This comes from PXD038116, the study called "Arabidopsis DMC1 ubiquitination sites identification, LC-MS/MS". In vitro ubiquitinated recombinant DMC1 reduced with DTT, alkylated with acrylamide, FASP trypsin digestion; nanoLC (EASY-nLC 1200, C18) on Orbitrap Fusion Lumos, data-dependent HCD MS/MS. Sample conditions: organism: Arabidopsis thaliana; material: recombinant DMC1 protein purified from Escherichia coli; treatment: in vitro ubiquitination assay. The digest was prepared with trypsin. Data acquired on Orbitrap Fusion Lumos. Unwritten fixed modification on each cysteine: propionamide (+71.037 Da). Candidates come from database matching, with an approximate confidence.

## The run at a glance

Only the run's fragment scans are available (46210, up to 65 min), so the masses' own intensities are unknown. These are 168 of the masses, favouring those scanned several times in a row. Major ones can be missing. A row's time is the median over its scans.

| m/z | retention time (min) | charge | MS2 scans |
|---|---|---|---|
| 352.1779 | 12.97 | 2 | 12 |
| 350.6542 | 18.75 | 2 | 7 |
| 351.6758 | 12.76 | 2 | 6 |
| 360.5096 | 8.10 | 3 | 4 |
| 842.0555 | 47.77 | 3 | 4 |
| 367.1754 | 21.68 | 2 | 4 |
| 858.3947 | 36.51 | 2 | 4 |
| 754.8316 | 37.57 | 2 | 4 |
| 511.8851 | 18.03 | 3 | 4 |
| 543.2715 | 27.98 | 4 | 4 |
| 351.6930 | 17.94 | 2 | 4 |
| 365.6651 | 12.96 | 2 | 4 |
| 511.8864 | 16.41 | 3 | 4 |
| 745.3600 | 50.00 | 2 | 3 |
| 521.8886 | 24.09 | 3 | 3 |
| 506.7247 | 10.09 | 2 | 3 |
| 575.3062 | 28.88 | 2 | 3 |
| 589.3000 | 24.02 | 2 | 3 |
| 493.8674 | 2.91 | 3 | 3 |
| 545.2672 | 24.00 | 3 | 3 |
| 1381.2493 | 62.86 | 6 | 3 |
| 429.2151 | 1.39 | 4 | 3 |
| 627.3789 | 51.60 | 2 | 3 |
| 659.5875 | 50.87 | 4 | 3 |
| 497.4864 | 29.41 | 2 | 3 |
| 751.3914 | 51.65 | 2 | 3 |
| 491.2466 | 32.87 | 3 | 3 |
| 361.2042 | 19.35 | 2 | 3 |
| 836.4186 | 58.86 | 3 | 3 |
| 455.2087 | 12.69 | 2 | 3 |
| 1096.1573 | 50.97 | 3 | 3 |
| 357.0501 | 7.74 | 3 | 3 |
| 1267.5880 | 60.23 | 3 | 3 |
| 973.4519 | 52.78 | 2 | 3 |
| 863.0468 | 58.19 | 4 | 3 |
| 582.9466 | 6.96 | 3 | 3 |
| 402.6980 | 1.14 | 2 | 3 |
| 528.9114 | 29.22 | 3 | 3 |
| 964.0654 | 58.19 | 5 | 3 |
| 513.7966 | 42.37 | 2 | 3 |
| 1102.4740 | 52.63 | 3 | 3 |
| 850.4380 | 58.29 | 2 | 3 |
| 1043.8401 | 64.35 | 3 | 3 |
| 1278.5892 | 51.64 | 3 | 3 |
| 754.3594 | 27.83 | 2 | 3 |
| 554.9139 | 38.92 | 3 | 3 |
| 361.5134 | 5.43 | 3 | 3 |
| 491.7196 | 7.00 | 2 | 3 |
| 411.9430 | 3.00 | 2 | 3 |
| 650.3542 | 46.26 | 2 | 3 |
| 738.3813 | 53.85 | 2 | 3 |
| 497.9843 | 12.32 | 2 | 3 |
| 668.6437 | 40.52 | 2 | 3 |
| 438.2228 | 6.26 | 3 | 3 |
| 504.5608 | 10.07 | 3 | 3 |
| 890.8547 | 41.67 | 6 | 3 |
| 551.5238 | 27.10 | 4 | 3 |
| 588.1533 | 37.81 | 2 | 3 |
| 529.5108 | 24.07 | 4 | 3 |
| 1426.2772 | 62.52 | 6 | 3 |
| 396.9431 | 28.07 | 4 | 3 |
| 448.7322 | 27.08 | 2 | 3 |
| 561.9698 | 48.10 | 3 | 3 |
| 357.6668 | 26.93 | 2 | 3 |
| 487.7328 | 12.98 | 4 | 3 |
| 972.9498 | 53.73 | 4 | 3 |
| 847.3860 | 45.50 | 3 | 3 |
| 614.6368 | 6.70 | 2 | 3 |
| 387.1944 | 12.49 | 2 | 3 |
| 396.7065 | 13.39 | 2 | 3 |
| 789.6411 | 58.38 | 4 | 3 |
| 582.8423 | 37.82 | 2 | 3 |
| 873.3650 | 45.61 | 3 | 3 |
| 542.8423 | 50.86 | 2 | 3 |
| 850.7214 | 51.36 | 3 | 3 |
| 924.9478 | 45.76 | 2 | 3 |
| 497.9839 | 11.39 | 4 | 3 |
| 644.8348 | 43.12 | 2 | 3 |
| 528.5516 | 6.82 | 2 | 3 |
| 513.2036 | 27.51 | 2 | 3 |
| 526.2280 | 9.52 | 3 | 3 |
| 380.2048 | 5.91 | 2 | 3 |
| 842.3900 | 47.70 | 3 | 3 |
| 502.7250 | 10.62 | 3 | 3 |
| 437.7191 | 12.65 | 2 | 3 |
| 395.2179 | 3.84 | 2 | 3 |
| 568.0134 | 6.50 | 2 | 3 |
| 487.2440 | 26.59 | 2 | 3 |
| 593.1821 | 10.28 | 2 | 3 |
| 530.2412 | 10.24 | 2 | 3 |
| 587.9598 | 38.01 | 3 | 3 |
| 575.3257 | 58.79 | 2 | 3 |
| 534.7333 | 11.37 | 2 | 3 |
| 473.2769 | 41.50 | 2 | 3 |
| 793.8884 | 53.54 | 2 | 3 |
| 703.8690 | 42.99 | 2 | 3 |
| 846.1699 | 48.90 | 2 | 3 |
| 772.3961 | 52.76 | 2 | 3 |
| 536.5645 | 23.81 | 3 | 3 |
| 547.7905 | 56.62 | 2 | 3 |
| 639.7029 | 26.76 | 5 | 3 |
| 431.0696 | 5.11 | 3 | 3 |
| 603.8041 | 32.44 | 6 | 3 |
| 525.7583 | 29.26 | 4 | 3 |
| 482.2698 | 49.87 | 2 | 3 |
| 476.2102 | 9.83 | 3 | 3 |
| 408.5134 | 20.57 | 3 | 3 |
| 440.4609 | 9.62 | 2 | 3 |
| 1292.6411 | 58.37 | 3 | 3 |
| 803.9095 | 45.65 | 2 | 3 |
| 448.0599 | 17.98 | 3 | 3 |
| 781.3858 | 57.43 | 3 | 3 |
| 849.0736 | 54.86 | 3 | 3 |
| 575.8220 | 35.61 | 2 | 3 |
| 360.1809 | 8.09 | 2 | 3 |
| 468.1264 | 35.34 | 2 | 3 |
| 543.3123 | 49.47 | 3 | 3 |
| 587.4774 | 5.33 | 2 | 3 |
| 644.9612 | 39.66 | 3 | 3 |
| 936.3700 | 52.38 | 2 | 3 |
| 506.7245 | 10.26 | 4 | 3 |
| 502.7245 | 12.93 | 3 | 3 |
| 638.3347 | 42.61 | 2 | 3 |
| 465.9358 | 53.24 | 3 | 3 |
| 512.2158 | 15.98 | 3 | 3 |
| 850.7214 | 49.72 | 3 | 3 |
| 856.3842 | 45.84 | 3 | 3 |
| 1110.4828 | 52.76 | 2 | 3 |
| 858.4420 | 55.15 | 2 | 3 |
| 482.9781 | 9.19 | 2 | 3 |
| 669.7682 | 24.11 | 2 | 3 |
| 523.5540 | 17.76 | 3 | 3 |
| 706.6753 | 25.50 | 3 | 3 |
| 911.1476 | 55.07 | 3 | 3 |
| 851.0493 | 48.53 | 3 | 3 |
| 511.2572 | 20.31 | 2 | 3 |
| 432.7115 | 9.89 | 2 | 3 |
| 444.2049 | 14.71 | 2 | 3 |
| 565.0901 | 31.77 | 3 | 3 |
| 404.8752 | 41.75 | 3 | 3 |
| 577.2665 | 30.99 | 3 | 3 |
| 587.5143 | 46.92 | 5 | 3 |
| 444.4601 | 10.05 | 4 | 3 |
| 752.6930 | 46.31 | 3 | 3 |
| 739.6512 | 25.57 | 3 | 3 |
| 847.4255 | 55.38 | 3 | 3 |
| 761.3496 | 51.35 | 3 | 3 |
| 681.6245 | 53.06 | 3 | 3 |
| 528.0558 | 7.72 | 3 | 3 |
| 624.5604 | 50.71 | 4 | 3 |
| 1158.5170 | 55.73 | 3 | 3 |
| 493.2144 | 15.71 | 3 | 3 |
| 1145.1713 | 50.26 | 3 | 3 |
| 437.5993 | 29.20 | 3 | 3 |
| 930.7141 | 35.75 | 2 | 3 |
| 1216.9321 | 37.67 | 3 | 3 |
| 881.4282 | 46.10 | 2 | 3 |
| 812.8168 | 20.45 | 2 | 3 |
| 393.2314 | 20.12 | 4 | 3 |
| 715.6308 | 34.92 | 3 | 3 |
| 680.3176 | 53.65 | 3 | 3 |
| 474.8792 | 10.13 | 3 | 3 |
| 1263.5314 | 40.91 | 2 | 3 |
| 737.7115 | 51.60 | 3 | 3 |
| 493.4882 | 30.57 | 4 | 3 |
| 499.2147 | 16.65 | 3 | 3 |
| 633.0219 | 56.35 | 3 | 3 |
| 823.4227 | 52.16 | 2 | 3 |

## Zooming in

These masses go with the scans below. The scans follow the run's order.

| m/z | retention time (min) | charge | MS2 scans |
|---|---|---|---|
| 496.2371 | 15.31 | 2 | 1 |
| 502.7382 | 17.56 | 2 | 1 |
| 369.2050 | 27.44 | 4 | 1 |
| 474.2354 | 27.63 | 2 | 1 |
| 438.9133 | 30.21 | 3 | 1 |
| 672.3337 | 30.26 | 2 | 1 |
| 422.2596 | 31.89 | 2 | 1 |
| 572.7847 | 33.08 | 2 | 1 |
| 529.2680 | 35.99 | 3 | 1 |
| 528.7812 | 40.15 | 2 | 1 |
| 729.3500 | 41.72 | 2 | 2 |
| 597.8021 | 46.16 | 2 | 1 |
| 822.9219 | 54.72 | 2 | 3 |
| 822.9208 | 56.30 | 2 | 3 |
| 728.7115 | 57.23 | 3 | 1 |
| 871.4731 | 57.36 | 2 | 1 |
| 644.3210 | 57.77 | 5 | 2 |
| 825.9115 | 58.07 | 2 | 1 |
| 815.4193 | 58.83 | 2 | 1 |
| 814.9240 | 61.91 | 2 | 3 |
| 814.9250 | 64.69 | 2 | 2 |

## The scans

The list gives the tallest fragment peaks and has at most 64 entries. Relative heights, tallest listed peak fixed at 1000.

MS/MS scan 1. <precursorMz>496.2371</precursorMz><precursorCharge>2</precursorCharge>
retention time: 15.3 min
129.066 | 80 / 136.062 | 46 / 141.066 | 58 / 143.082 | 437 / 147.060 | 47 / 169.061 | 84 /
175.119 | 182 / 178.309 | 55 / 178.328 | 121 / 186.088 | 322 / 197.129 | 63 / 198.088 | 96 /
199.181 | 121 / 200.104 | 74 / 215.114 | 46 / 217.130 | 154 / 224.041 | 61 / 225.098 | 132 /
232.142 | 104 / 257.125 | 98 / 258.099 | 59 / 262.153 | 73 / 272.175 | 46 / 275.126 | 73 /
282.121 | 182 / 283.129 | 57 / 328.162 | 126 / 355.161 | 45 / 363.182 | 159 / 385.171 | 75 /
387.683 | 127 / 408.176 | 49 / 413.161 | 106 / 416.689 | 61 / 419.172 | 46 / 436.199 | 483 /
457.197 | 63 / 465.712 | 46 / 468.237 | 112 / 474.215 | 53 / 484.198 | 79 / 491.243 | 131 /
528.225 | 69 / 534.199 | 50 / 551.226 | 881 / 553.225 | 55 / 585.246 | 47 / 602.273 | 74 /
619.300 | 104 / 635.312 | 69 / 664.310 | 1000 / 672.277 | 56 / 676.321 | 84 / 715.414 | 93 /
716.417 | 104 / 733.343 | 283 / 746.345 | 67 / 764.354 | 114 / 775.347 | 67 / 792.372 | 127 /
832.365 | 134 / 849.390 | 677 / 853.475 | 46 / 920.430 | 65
Ion assignments: internal-AG = 129.066; b2 = 143.082; y1 = 175.119; internal-GQ = 186.088; b3 = 200.104; internal-AGQ = 257.125; y2 = 262.153; b4 = 328.162; y6-H2O²⁺ = 387.683; y7-NH3²⁺ = 416.689; y3-NH3 = 419.172; y3 = 436.199; y4-NH3 = 534.199; y4 = 551.226; y5 = 664.310; y6-NH3 = 775.347; y6 = 792.372; y7-NH3 = 832.365; y7 = 849.390; y8 = 920.430
Likeliest peptide: AAGQIDCSR
Confidence: 99%

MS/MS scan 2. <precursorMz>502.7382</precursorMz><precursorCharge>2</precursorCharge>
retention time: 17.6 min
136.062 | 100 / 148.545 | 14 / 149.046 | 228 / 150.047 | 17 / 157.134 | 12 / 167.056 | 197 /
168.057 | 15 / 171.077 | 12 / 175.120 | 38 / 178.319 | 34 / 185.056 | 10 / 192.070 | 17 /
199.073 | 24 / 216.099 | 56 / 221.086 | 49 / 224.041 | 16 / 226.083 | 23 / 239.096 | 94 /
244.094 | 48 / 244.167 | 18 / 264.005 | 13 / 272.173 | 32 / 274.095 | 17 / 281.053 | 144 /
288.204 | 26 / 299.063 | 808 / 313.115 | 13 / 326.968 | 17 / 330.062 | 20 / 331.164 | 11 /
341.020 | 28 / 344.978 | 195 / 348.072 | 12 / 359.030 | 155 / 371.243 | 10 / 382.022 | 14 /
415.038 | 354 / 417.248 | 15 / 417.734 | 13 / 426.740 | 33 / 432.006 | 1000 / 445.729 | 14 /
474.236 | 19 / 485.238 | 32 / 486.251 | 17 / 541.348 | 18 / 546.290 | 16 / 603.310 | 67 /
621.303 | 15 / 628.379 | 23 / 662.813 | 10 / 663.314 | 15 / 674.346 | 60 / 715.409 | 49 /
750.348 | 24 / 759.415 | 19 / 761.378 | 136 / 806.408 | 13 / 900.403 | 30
Ion assignments: y1 = 175.120; a2 = 216.099; b2-H2O = 226.083; b2 = 244.094; y2 = 288.204; b3-H2O = 313.115; y3 = 417.248; y4 = 546.290; y5 = 603.310; y6 = 674.346; y7 = 761.378
Likeliest peptide: NESAGEQ[Deamidated]LR
Confidence: 90%

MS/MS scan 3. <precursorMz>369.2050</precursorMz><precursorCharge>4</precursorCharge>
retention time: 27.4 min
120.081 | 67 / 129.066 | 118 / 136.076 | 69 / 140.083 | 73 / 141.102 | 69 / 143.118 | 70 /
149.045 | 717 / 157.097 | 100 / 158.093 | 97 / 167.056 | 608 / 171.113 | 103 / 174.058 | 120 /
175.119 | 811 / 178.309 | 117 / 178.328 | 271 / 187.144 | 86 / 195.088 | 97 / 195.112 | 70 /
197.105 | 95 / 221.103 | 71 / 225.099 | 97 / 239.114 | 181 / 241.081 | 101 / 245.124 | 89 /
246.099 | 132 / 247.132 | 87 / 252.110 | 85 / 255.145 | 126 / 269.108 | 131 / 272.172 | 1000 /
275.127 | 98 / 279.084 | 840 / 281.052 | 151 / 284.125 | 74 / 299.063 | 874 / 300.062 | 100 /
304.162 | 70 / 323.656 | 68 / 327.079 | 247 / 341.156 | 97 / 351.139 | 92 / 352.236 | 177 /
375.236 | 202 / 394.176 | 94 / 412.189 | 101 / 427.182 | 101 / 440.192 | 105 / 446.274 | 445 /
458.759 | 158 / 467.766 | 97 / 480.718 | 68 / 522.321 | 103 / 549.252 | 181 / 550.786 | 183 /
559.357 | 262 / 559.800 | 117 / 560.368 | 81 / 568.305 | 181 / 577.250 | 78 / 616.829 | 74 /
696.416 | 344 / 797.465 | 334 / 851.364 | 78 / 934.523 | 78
Ion assignments: a2 = 143.118; y1-NH3 = 158.093; b2 = 171.113; y1 = 175.119; y2-NH3 = 245.124; y3 = 375.236; internal-SNHT = 440.192; y4 = 446.274; y8-H2O²⁺ = 458.759; y8²⁺ = 467.766; y5 = 559.357; y10²⁺ = 568.305; y11²⁺ = 616.829; y6 = 696.416; y7 = 797.465; y8 = 934.523
Likeliest peptide: LGAPSNHTHLALSR
Confidence: 99%

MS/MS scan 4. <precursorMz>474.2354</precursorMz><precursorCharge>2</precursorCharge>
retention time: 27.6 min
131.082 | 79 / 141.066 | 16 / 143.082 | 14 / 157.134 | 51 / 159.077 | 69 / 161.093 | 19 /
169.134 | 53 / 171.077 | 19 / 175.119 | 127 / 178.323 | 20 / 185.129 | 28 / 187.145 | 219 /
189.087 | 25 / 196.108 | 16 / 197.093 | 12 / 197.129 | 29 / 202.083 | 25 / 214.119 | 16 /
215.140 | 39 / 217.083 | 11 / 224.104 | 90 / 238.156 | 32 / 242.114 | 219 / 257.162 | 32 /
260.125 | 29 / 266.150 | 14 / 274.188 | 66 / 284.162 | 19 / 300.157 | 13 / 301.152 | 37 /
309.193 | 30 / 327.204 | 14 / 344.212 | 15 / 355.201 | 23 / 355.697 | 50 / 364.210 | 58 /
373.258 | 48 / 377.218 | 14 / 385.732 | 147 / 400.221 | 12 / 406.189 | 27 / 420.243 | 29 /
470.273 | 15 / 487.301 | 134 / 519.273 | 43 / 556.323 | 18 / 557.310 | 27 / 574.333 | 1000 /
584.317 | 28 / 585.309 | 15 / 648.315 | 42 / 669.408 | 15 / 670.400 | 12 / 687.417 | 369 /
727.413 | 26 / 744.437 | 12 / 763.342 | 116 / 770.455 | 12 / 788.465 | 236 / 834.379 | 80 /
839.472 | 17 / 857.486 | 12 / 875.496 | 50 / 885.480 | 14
Ion assignments: a2 = 157.134; y1 = 175.119; b2 = 185.129; b3 = 300.157; y3 = 406.189; y4 = 519.273; y5 = 648.315; y6 = 763.342; y7 = 834.379
Likeliest peptide: LADELCGR
Confidence: 90%
Likely interfering peptide: ASTISNVVR [z=2] - b2 = 159.077; b3 = 260.125; y2 = 274.188; y3 = 373.258; y4 = 487.301; y5 = 574.333; y6 = 687.417; y7 = 788.465; y8 = 875.496

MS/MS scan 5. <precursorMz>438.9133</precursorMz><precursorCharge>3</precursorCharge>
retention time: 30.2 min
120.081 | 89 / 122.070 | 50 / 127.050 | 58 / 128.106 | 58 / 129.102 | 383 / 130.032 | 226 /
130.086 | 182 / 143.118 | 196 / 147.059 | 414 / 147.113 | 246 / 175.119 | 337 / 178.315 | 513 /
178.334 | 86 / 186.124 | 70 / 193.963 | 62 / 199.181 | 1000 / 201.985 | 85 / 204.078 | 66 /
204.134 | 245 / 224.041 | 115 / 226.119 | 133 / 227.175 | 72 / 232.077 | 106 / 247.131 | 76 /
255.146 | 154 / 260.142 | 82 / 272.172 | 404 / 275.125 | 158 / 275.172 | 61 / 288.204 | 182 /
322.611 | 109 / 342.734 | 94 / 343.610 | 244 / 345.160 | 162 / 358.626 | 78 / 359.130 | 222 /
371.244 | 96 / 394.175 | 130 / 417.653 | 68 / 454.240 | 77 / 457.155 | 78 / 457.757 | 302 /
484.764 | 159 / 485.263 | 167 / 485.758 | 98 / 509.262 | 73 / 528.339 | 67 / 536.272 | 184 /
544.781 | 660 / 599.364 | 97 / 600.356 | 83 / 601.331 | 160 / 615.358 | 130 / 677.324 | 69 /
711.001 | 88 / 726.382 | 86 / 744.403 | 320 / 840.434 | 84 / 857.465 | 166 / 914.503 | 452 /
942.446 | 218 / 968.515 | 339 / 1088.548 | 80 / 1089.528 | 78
Ion assignments: y1-H2O = 129.102; y1-NH3 = 130.086; y1 = 147.113; y2-H2O = 186.124; a2 = 199.181; y2 = 204.134; b2 = 227.175; y3 = 275.172; internal-ICG = 345.160; y9²⁺ = 457.757; y10-NH3²⁺ = 536.272; y10²⁺ = 544.781; y6 = 615.358; y7-H2O = 726.382; y7 = 744.403; y9 = 914.503; y10 = 1088.548
Likeliest peptide: LICGIERPSAGK
Confidence: 99%

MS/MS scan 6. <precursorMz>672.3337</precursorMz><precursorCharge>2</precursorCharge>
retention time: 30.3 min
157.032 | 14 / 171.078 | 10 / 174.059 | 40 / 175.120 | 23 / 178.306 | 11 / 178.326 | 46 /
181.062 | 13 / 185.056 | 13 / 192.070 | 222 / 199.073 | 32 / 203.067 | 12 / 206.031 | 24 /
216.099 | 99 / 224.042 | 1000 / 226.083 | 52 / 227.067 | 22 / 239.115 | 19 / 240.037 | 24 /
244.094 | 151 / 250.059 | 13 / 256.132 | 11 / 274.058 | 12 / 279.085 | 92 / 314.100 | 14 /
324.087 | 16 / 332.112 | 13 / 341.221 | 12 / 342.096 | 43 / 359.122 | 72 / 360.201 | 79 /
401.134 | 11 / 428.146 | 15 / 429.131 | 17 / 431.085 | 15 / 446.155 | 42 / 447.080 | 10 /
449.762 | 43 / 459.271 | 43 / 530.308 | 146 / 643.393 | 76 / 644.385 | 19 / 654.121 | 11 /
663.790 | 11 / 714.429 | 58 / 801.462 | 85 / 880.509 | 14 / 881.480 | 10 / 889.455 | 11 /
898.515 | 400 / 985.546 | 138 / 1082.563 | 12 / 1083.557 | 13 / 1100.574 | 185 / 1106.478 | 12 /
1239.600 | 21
Ion assignments: y1 = 175.120; internal-DS-H2O = 185.056; internal-DS = 203.067; a2 = 216.099; b2-H2O = 226.083; b2-NH3 = 227.067; b2 = 244.094; internal-PSA = 256.132; internal-EDS-H2O = 314.100; internal-EDS = 332.112; internal-IAVG = 341.221; b3-NH3 = 342.096; b3 = 359.122; y3 = 360.201; b4-H2O = 428.146; b4-NH3 = 429.131; b4 = 446.155; y9²⁺ = 449.762; y4 = 459.271; y5 = 530.308; y6 = 643.393; y7 = 714.429; y8 = 801.462; y9-H2O = 880.509; y9 = 898.515; y10 = 985.546; y11-H2O = 1082.563; y11-NH3 = 1083.557; y11 = 1100.574
Likeliest peptide: NEDSPSAIAVGQR
Confidence: 99%

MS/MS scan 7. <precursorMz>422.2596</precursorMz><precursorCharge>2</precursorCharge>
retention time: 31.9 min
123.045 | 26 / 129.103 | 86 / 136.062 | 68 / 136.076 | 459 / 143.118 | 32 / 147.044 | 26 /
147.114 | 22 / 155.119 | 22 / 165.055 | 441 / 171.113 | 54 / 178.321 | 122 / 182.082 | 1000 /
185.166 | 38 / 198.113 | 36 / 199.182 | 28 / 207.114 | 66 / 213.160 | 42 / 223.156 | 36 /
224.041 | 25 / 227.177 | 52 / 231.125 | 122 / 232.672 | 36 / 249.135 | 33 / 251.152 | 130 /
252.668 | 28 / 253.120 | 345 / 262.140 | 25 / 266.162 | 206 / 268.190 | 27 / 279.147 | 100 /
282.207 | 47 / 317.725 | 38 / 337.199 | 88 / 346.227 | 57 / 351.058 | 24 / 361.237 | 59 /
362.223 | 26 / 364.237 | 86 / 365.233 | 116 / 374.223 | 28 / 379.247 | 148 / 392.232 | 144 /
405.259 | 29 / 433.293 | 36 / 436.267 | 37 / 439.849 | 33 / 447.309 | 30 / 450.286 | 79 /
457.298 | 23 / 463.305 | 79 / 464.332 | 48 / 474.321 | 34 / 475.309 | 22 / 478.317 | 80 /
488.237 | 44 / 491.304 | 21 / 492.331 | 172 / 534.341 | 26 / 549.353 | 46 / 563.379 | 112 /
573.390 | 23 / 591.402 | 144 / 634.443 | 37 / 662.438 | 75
Ion assignments: immonium Y = 136.076; internal-VA-CO = 143.118; internal-VA = 171.113; y1 = 182.082; internal-LV-CO = 185.166; internal-LL-CO = 199.182; internal-LV = 213.160; internal-HL-CO = 223.156; internal-LL = 227.177; b2-NH3 = 249.135; internal-HL = 251.152; y2 = 253.120; b2 = 266.162; b3-H2O = 361.237; b3-NH3 = 362.223; internal-HLL = 364.237; b3 = 379.247; internal-HLLV = 463.305; b4-H2O = 474.321; b4-NH3 = 475.309; b4 = 492.331; b5-H2O = 573.390; b5 = 591.402; a6 = 634.443; b6 = 662.438
Likeliest peptide: KHLLVAY
Confidence: 95%

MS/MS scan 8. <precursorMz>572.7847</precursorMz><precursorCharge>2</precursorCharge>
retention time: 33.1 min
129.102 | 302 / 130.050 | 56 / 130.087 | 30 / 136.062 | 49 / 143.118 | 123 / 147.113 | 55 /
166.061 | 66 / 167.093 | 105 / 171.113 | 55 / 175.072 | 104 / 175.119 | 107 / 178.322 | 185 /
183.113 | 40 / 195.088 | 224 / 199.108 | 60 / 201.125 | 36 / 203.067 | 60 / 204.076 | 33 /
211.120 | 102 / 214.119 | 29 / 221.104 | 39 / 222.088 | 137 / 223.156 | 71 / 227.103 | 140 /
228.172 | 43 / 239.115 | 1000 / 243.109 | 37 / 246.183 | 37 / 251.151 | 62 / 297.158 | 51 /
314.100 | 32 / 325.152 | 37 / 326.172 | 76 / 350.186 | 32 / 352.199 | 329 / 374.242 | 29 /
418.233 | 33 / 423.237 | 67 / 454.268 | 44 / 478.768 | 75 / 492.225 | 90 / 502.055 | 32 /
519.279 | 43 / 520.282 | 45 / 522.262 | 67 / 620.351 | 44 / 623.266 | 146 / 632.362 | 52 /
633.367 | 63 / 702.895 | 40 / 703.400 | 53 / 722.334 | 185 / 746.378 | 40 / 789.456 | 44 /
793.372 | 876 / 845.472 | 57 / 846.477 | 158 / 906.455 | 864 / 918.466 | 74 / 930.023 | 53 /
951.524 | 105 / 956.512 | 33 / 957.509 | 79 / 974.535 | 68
Ion assignments: internal-AV-CO = 143.118; internal-AV = 171.113; y1 = 175.119; a2 = 211.120; b2-H2O = 221.104; internal-HI-CO = 223.156; b2 = 239.115; internal-HI = 251.151; b3 = 352.199; b4 = 423.237; y4 = 492.225; y9²⁺ = 522.262; y5 = 623.266; y6 = 722.334; y7 = 793.372; y8 = 906.455
Likeliest peptide: THIAVMGMER
Confidence: 99%

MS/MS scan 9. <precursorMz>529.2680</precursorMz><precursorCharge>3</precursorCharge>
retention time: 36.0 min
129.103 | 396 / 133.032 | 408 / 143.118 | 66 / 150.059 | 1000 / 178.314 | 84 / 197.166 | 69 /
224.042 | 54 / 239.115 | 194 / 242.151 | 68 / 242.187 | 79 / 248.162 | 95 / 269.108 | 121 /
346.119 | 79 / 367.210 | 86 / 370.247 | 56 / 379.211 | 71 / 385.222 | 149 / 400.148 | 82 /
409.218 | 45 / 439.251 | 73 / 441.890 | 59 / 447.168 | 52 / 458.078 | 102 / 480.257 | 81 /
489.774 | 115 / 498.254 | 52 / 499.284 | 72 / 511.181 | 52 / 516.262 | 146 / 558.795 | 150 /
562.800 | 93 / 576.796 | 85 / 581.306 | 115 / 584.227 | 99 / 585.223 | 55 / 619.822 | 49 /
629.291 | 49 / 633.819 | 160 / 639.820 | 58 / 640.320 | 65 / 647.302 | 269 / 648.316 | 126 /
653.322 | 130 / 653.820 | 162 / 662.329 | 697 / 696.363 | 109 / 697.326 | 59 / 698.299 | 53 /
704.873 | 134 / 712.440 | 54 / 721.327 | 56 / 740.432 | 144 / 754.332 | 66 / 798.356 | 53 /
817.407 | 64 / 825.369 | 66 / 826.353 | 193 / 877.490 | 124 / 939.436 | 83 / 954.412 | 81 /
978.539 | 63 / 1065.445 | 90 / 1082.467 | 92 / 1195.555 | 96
Ion assignments: y1 = 150.059; internal-AGI = 242.151; b2 = 242.187; internal-CNG = 346.119; b3 = 370.247; internal-AGIH = 379.211; internal-GIHT = 409.218; b8²⁺ = 439.251; internal-TCNG = 447.168; b9²⁺ = 489.774; b4 = 499.284; b10²⁺ = 576.796; b11²⁺ = 633.819; b12-H2O²⁺ = 653.322; b12-NH3²⁺ = 653.820; b12²⁺ = 662.329; a7 = 712.440; b7 = 740.432; b8 = 877.490; b9 = 978.539
Likeliest peptide: KLQEAGIHTCNGLM
Confidence: 99%

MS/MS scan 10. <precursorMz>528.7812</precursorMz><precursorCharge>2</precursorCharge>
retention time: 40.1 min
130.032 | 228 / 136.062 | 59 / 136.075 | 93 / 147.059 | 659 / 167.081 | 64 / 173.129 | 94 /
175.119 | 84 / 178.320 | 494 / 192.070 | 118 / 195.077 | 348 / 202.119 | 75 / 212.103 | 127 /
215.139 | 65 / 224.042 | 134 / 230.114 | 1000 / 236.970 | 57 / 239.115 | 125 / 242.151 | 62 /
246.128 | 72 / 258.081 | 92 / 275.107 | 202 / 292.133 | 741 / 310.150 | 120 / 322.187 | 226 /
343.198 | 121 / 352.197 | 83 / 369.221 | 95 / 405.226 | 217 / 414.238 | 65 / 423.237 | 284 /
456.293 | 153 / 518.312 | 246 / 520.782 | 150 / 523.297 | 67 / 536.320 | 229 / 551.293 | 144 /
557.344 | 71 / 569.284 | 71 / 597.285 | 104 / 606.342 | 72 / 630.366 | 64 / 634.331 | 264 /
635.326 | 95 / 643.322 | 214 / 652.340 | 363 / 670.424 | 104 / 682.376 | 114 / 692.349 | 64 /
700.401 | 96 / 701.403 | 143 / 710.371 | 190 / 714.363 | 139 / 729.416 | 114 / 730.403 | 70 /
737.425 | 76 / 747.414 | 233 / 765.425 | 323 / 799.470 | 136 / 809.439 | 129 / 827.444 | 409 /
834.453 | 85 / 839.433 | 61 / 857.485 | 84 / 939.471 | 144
Ion assignments: a2 = 202.119; b2-H2O = 212.103; internal-TL = 215.139; b2 = 230.114; internal-HT = 239.115; internal-QL = 242.151; y2 = 292.133; internal-AHT = 310.150; internal-LAH = 322.187; b3 = 343.198; internal-HTL = 352.197; b4 = 414.238; internal-LAHT = 423.237; a5 = 523.297; b5 = 551.293; b6-H2O = 634.331; y5 = 643.322; b6 = 652.340; y6 = 714.363; a7 = 737.425; b7-H2O = 747.414; b7 = 765.425; y7-H2O = 809.439; y7 = 827.444; b8 = 939.471
Likeliest peptide: TQLAHTLCV
Confidence: 99%

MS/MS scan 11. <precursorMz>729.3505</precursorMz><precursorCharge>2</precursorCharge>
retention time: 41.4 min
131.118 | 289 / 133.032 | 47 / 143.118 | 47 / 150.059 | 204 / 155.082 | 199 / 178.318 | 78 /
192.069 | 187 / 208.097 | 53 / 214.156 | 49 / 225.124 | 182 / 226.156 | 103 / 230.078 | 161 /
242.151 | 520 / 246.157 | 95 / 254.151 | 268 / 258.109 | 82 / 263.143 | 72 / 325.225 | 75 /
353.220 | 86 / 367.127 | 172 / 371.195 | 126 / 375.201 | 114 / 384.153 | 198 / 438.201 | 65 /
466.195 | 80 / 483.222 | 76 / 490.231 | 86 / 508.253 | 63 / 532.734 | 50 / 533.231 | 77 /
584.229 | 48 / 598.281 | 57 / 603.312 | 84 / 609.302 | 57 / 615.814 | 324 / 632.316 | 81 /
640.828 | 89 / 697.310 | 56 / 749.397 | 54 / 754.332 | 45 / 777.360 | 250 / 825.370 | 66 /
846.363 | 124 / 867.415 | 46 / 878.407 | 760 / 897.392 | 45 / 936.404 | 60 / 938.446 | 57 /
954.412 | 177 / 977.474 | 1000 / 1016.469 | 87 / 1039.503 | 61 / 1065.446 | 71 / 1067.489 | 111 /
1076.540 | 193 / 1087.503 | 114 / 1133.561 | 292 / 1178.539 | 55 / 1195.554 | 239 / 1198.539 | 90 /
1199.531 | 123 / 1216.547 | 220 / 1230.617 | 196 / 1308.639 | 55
Against scan 9, this peptide measures about 128.10 Da lighter. Shared peaks include scan 9's y1. Moved by the same mass, divided by the ion's charge: that scan's b3 to 242.151 (b2 here), b4 to 371.195 (b3 here), b8 to 749.397 (b7 here), b8²⁺ to 375.201 (b7²⁺ here), b12²⁺ to 598.281 (b11²⁺ here).
Ion assignments: y1 = 150.059; a2 = 214.156; b2-NH3 = 225.124; b2 = 242.151; internal-EAG = 258.109; y2 = 263.143; b3 = 371.195; b7²⁺ = 375.201; b11²⁺ = 598.281; b7 = 749.397; y7 = 846.363; y9 = 1016.469; y10 = 1087.503; b11-NH3 = 1178.539; b11 = 1195.554; y11-H2O = 1198.539; y11-NH3 = 1199.531; y11 = 1216.547; b12 = 1308.639
Likeliest peptide: LQEAGIHTCNGLM
Confidence: 99%

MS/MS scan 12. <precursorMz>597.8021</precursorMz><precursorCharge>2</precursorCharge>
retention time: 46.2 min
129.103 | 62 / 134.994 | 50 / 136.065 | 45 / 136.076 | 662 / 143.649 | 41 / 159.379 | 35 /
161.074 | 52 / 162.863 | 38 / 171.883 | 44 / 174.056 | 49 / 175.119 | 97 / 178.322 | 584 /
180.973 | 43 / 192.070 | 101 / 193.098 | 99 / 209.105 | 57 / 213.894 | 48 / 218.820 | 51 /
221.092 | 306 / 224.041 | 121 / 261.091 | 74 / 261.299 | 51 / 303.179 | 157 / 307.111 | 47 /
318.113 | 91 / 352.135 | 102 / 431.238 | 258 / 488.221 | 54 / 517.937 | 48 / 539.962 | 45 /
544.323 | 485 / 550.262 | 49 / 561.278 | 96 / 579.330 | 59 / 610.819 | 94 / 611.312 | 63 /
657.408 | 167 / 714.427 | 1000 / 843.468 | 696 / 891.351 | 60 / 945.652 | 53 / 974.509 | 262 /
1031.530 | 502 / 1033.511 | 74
Ion assignments: immonium Y = 136.076; y1 = 175.119; a2 = 193.098; b2 = 221.092; internal-ME = 261.091; y2 = 303.179; internal-GME = 318.113; b3 = 352.135; y3 = 431.238; y4 = 544.323; y5 = 657.408; y6 = 714.427; y7 = 843.468; y8 = 974.509; y9 = 1031.530
Likeliest peptide: YGMEGLLQQR
Confidence: 99%

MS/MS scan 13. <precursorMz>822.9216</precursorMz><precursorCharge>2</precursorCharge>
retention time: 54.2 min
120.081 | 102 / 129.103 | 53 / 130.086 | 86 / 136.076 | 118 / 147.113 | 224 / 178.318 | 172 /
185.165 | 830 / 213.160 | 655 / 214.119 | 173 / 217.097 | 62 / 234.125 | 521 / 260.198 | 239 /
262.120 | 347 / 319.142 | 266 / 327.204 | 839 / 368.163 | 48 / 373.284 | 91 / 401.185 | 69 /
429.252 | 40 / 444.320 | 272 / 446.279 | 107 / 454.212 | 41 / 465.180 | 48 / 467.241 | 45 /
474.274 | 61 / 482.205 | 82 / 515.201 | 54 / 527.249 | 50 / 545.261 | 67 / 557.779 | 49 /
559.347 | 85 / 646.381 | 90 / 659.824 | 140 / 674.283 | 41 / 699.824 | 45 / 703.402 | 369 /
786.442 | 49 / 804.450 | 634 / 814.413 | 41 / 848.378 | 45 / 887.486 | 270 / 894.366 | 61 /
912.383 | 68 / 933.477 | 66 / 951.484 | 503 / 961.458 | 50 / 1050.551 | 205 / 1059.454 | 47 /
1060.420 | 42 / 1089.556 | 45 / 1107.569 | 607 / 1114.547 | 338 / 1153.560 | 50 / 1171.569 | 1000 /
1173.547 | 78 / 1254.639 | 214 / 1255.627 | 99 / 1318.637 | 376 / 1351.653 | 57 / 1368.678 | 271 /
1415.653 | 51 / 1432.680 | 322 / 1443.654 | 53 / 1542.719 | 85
Ion assignments: immonium F = 120.081; y1-H2O = 129.103; y1-NH3 = 130.086; immonium Y = 136.076; y1 = 147.113; a2 = 185.165; b2 = 213.160; internal-VN = 214.119; internal-NF-CO = 234.125; y2 = 260.198; internal-NF = 262.120; internal-NFG = 319.142; b3 = 327.204; internal-FGY = 368.163; y3 = 373.284; y4 = 444.320; a4 = 446.279; y9-H2O²⁺ = 467.241; b4 = 474.274; internal-NFGY = 482.205; internal-FGYM[Oxidation] = 515.201; y10²⁺ = 557.779; y5 = 559.347; y6 = 646.381; y12²⁺ = 659.824; y7 = 703.402; y8-H2O = 786.442; y8 = 804.450; precursor-NH3²⁺ = 814.413; y9-CH4SO = 887.486; y9-H2O = 933.477; y9 = 951.484; y10-CH4SO = 1050.551; y11-CH4SO = 1107.569; y10 = 1114.547; y11-H2O = 1153.560; y11 = 1171.569; y12-CH4SO = 1254.639; y12 = 1318.637; y13-CH4SO = 1368.678; y13-NH3 = 1415.653; y13 = 1432.680
Likeliest peptide: IVNFGYM[Oxidation]TGSDALIK
Confidence: 99%

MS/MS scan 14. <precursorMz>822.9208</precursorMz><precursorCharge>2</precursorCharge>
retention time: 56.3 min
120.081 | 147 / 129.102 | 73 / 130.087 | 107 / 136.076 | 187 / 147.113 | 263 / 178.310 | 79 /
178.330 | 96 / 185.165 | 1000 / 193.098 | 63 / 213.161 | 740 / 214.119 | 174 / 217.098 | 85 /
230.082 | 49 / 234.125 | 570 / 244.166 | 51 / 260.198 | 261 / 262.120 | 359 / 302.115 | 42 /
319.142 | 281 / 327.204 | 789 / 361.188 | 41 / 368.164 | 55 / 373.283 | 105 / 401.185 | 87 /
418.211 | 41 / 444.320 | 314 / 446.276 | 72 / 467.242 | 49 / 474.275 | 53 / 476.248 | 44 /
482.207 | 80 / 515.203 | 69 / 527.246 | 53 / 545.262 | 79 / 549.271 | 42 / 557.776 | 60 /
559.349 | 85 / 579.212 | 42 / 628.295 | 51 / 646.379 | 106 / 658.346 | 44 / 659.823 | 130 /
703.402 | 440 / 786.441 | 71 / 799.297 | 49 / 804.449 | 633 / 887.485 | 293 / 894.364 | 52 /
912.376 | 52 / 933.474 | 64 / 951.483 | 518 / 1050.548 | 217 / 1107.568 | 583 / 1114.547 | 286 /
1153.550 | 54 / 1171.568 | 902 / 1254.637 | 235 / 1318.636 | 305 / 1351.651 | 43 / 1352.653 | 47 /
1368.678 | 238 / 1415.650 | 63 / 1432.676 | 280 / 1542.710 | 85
The same precursor as scan 13, but 2 min later. Shared peaks include that scan's y8, y9, y10, y10²⁺, y11, y12, y12²⁺ and y13.
Ion assignments: immonium F = 120.081; y1-H2O = 129.102; y1-NH3 = 130.087; immonium Y = 136.076; y1 = 147.113; a2 = 185.165; b2 = 213.161; internal-VN = 214.119; internal-NF-CO = 234.125; y2 = 260.198; internal-NF = 262.120; internal-NFG = 319.142; b3 = 327.204; internal-VNF = 361.188; internal-FGY = 368.164; y3 = 373.283; internal-VNFG = 418.211; y4 = 444.320; a4 = 446.276; y9-H2O²⁺ = 467.242; b4 = 474.275; y9²⁺ = 476.248; internal-NFGY = 482.207; y10-NH3²⁺ = 549.271; y10²⁺ = 557.776; y5 = 559.349; y6 = 646.379; y12²⁺ = 659.823; y7 = 703.402; y8-H2O = 786.441; y8 = 804.449; y9-CH4SO = 887.485; y9-H2O = 933.474; y9 = 951.483; y10-CH4SO = 1050.548; y11-CH4SO = 1107.568; y10 = 1114.547; y11-H2O = 1153.550; y11 = 1171.568; y12-CH4SO = 1254.637; y12 = 1318.636; y13-CH4SO = 1368.678; y13-NH3 = 1415.650; y13 = 1432.676
Likeliest peptide: IVNFGYM[Oxidation]TGSDALIK
Confidence: 99%

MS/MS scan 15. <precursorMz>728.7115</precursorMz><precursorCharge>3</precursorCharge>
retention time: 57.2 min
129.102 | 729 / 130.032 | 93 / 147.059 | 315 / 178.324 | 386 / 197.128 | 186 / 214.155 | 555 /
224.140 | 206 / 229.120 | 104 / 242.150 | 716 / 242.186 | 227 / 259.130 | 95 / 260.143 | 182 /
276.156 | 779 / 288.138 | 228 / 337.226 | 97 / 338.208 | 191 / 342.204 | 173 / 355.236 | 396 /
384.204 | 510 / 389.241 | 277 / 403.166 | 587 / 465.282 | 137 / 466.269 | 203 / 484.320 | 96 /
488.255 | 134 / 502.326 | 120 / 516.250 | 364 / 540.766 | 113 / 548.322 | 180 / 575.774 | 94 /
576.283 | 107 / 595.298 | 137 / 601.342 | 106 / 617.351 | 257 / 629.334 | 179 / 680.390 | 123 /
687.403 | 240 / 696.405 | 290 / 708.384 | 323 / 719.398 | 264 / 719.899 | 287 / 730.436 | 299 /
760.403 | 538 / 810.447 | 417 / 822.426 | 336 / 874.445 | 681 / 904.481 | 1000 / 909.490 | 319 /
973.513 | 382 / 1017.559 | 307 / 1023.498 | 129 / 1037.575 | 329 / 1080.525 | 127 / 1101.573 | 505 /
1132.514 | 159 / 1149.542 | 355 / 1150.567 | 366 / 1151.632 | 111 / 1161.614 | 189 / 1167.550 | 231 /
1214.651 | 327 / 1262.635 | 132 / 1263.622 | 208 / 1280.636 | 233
Ion assignments: y2-NH3 = 259.130; y2 = 276.156; internal-LDI = 342.204; b3 = 384.204; y3 = 389.241; internal-CLD = 403.166; y4-H2O = 484.320; internal-SICL = 488.255; y4 = 502.326; internal-ICLD = 516.250; b10²⁺ = 540.766; b11-NH3²⁺ = 575.774; b5 = 595.298; y5 = 617.351; y11-H2O²⁺ = 629.334; a6 = 680.390; b6 = 708.384; y6 = 730.436; b7 = 822.426; y7 = 904.481; y8 = 1017.559; b9 = 1023.498; b10 = 1080.525; b11-H2O = 1149.542; y10 = 1161.614; b11 = 1167.550; b12-H2O = 1262.635; b12-NH3 = 1263.622; b12 = 1280.636
Likeliest peptide: VFHPNINSNGSICLDILKE
Confidence: 99%

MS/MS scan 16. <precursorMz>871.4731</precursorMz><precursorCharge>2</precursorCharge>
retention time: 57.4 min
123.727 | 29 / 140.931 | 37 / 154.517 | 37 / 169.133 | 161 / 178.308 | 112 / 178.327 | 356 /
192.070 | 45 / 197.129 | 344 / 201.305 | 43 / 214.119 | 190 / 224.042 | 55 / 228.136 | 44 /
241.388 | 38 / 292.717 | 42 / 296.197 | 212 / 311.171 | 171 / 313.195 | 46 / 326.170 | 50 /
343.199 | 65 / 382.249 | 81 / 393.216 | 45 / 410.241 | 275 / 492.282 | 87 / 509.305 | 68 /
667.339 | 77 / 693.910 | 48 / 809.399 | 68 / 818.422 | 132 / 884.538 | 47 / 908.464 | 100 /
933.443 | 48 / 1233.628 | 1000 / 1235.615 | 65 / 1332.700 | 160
Ion assignments: internal-PV-CO = 169.133; internal-PV = 197.129; b2 = 214.119; internal-QV = 228.136; internal-PVV = 296.197; b3 = 311.171; internal-VPE = 326.170; b4-NH3 = 393.216; b4 = 410.241; b5-NH3 = 492.282; b5 = 509.305; internal-PEVVNQ = 667.339; y6 = 809.399; y7 = 908.464; y10 = 1233.628; y11 = 1332.700
Likeliest peptide: VNPVVPEVVNQVCFK
Confidence: 90%

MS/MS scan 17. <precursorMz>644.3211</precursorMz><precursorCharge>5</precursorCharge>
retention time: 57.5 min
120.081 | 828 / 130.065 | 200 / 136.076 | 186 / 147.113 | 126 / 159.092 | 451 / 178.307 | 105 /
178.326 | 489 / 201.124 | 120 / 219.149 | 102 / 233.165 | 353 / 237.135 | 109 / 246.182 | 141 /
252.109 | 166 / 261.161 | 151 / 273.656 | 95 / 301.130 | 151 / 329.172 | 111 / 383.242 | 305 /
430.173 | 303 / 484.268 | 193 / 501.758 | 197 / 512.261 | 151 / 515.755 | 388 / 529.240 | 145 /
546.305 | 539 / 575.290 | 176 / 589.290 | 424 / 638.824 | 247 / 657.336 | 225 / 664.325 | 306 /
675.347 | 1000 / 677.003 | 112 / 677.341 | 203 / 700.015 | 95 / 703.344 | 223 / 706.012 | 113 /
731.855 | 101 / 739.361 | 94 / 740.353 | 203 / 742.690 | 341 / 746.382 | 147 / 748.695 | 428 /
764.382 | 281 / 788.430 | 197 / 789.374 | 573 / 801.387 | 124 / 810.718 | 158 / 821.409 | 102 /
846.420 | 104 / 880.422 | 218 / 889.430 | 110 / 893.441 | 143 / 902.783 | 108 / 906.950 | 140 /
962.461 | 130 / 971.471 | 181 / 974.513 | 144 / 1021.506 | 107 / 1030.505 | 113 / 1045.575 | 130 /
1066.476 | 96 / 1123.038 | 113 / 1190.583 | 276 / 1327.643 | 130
Ion assignments: immonium F = 120.081; immonium Y = 136.076; y1 = 147.113; immonium W = 159.092; internal-IS = 201.124; a2 = 233.165; internal-HV = 237.135; y2 = 246.182; internal-NH = 252.109; b2 = 261.161; y4²⁺ = 273.656; internal-YH = 301.130; y5-H2O²⁺ = 329.172; y3 = 383.242; internal-EYH = 430.173; a4 = 484.268; b4 = 512.261; b8²⁺ = 515.755; internal-EYHV = 529.240; y4 = 546.305; b9²⁺ = 589.290; b10²⁺ = 638.824; y5-H2O = 657.336; y10²⁺ = 664.325; y5 = 675.347; b11²⁺ = 703.344; b12²⁺ = 731.855; b6 = 746.382; b19³⁺ = 748.695; y12²⁺ = 764.382; y6 = 788.430; b13²⁺ = 789.374; b20³⁺ = 810.718; b15-H2O²⁺ = 880.422; b15²⁺ = 889.430; b7 = 893.441; y22³⁺ = 902.783; y15²⁺ = 906.950; y16-H2O²⁺ = 962.461; y16²⁺ = 971.471; y7 = 974.513; b8 = 1030.505; y9 = 1190.583; y10 = 1327.643
Likeliest peptide: FLNHPHFHFVEGDISIHSEWIEYHVK
Confidence: 99%

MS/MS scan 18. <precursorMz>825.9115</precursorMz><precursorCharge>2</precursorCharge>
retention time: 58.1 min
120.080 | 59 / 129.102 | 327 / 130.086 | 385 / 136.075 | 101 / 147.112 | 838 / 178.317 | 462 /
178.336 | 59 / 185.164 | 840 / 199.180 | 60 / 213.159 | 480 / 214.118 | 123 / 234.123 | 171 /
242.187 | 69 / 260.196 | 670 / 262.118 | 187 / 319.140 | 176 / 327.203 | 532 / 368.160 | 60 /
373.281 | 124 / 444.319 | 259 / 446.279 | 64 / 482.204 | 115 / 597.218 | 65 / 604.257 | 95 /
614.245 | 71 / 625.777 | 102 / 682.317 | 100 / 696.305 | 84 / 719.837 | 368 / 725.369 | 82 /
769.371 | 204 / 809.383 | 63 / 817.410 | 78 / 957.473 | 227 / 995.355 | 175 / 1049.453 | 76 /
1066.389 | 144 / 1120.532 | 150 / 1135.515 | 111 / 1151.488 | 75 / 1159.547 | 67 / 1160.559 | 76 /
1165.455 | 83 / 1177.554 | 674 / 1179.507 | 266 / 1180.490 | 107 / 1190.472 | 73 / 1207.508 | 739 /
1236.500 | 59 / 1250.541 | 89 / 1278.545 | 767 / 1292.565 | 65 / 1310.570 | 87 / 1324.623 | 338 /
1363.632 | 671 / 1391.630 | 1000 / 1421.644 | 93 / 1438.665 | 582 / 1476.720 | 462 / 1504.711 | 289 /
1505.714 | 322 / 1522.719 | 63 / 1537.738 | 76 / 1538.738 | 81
Compared with scan 13, this peptide measures about 5.98 Da heavier. The peaks in common include scan 13's b2, b3, y1, y2, y3 and y4. Moved by the same mass: scan 13's y9 to 957.473, y10 to 1120.532, y11 to 1177.554, y12 to 1324.623, y13 to 1438.665.
Ion assignments: immonium F = 120.080; y1-H2O = 129.102; y1-NH3 = 130.086; immonium Y = 136.075; y1 = 147.112; a2 = 185.164; b2 = 213.159; internal-VN = 214.118; internal-NF-CO = 234.123; y2-H2O = 242.187; y2 = 260.196; internal-NF = 262.118; internal-NFG = 319.140; b3 = 327.203; internal-FGY = 368.160; y3 = 373.281; y4 = 444.319; internal-NFGY = 482.204; y13²⁺ = 719.837; y14²⁺ = 769.371; y9 = 957.473; y10 = 1120.532; y11-H2O = 1159.547; y11-H2O iso1 = 1160.559; y11 = 1177.554; a11 = 1179.507; b11-NH3 = 1190.472; b11 = 1207.508; a12 = 1250.541; b12 = 1278.545; y12 = 1324.623; a13 = 1363.632; b13 = 1391.630; y13-NH3 = 1421.644; y13 = 1438.665; a14 = 1476.720; b14 = 1504.711; b14 iso1 = 1505.714; y14 = 1537.738; y14 iso1 = 1538.738
Likeliest peptide: IVNFGYMTGSDALIK + a sodium ion in place of a proton (+21.982 Da) (site open)
Confidence: 90%

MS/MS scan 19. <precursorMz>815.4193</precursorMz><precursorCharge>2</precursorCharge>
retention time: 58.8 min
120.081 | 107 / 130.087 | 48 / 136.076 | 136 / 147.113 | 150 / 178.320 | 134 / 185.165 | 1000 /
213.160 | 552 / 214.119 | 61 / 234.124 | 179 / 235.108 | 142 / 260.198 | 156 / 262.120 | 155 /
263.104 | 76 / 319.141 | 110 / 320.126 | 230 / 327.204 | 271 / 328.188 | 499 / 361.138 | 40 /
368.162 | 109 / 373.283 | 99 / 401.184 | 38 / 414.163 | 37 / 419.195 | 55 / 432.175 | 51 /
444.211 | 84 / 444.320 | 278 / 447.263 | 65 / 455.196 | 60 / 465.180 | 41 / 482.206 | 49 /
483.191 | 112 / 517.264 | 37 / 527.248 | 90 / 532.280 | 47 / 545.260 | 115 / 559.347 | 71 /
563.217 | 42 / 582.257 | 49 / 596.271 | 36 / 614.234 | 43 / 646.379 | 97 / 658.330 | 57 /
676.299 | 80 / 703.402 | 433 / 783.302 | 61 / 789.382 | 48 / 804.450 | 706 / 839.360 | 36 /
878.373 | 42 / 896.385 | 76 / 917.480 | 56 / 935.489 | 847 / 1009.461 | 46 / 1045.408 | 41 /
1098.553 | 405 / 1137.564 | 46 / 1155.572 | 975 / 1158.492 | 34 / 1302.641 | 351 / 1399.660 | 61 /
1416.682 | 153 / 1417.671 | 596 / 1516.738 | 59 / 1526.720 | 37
Relative to scan 14, this peptide measures about 15.00 Da lighter. Shared peaks include scan 14's y1, y2, y3, y4, y5, y6, y7 and y8. Shifted by that mass: that scan's y13 to 1417.671.
Ion assignments: immonium F = 120.081; y1-NH3 = 130.087; immonium Y = 136.076; y1 = 147.113; a2 = 185.165; b2 = 213.160; internal-N[Deamidated]F-CO = 235.108; y2 = 260.198; internal-N[Deamidated]F = 263.104; internal-N[Deamidated]FG = 320.126; b3 = 328.188; internal-TGSD = 361.138; internal-FGY = 368.162; y3 = 373.283; internal-VN[Deamidated]FG = 419.195; y4 = 444.320; internal-N[Deamidated]FGY = 483.191; b5 = 532.280; y5 = 559.347; y6 = 646.379; y7 = 703.402; y8 = 804.450; y9-H2O = 917.480; y9 = 935.489; y10 = 1098.553; y11-H2O = 1137.564; y11 = 1155.572; y12 = 1302.641; y13-H2O = 1399.660; y13 = 1417.671; y14 = 1516.738
Likeliest peptide: IVN[Deamidated]FGYMTGSDALIK
Confidence: 99%

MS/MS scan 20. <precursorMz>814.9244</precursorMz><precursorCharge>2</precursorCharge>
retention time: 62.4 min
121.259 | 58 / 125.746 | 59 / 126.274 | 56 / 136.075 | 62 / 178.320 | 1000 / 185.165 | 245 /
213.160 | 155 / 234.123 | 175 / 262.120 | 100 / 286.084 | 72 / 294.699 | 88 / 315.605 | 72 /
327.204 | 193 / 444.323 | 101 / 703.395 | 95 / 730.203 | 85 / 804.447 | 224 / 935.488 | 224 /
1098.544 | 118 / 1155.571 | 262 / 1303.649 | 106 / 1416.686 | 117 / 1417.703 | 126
Relative to scan 19, the neutral mass is about 0.99 Da lighter. Recurring here: that scan's b2, y4, y7, y8, y9, y10 and y11. Shifted by that mass: that scan's b3 to 327.204, y13 to 1416.686.
Ion assignments: immonium Y = 136.075; a2 = 185.165; b2 = 213.160; internal-NF-CO = 234.123; internal-NF = 262.120; b3 = 327.204; y4 = 444.323; y7 = 703.395; y8 = 804.447; y9 = 935.488; y10 = 1098.544; y11 = 1155.571; y13 = 1416.686
Likeliest peptide: IVNFGYMTGSDALIK
Confidence: 99%

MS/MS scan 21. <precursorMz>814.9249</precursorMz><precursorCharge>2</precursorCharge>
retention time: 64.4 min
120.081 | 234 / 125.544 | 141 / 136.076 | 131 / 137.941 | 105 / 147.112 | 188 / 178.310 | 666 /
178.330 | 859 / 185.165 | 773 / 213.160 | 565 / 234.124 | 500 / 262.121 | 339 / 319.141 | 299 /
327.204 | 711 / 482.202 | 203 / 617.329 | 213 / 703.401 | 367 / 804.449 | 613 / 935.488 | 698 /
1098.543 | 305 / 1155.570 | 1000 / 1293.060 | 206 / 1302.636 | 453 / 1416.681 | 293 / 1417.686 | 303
Same precursor as scan 20, but 2 min later. Recurring here: scan 20's b2, b3, y7, y8, y9, y10, y11 and y13.
Ion assignments: immonium F = 120.081; immonium Y = 136.076; y1 = 147.112; a2 = 185.165; b2 = 213.160; internal-NF-CO = 234.124; internal-NF = 262.121; internal-NFG = 319.141; b3 = 327.204; internal-NFGY = 482.202; y7 = 703.401; y8 = 804.449; y9 = 935.488; y10 = 1098.543; y11 = 1155.570; y12 = 1302.636; y13 = 1416.681; y13 iso1 = 1417.686
Likeliest peptide: IVNFGYMTGSDALIK
Confidence: 99%

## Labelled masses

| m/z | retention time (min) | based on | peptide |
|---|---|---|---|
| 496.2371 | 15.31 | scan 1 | AAGQIDCSR |
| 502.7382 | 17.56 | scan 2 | NESAGEQ[Deamidated]LR |
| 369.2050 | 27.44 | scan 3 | LGAPSNHTHLALSR |
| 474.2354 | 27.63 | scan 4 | LADELCGR |
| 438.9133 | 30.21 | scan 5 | LICGIERPSAGK |
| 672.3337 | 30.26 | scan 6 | NEDSPSAIAVGQR |
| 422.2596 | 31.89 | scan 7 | KHLLVAY |
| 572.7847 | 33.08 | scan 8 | THIAVMGMER |
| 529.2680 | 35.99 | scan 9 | KLQEAGIHTCNGLM |
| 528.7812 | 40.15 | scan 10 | TQLAHTLCV |
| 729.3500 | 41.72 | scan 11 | LQEAGIHTCNGLM |
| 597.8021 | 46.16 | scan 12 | YGMEGLLQQR |
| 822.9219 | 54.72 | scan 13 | IVNFGYM[Oxidation]TGSDALIK |
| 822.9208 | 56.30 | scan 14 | IVNFGYM[Oxidation]TGSDALIK |
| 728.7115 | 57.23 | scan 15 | VFHPNINSNGSICLDILKE |
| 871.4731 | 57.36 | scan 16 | VNPVVPEVVNQVCFK |
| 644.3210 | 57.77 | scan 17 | FLNHPHFHFVEGDISIHSEWIEYHVK |
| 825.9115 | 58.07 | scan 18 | IVNFGYMTGSDALIK + a sodium ion in place of a proton (+21.982 Da) (site open) |
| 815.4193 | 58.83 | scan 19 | IVN[Deamidated]FGYMTGSDALIK |
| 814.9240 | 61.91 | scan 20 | IVNFGYMTGSDALIK |
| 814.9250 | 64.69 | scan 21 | IVNFGYMTGSDALIK |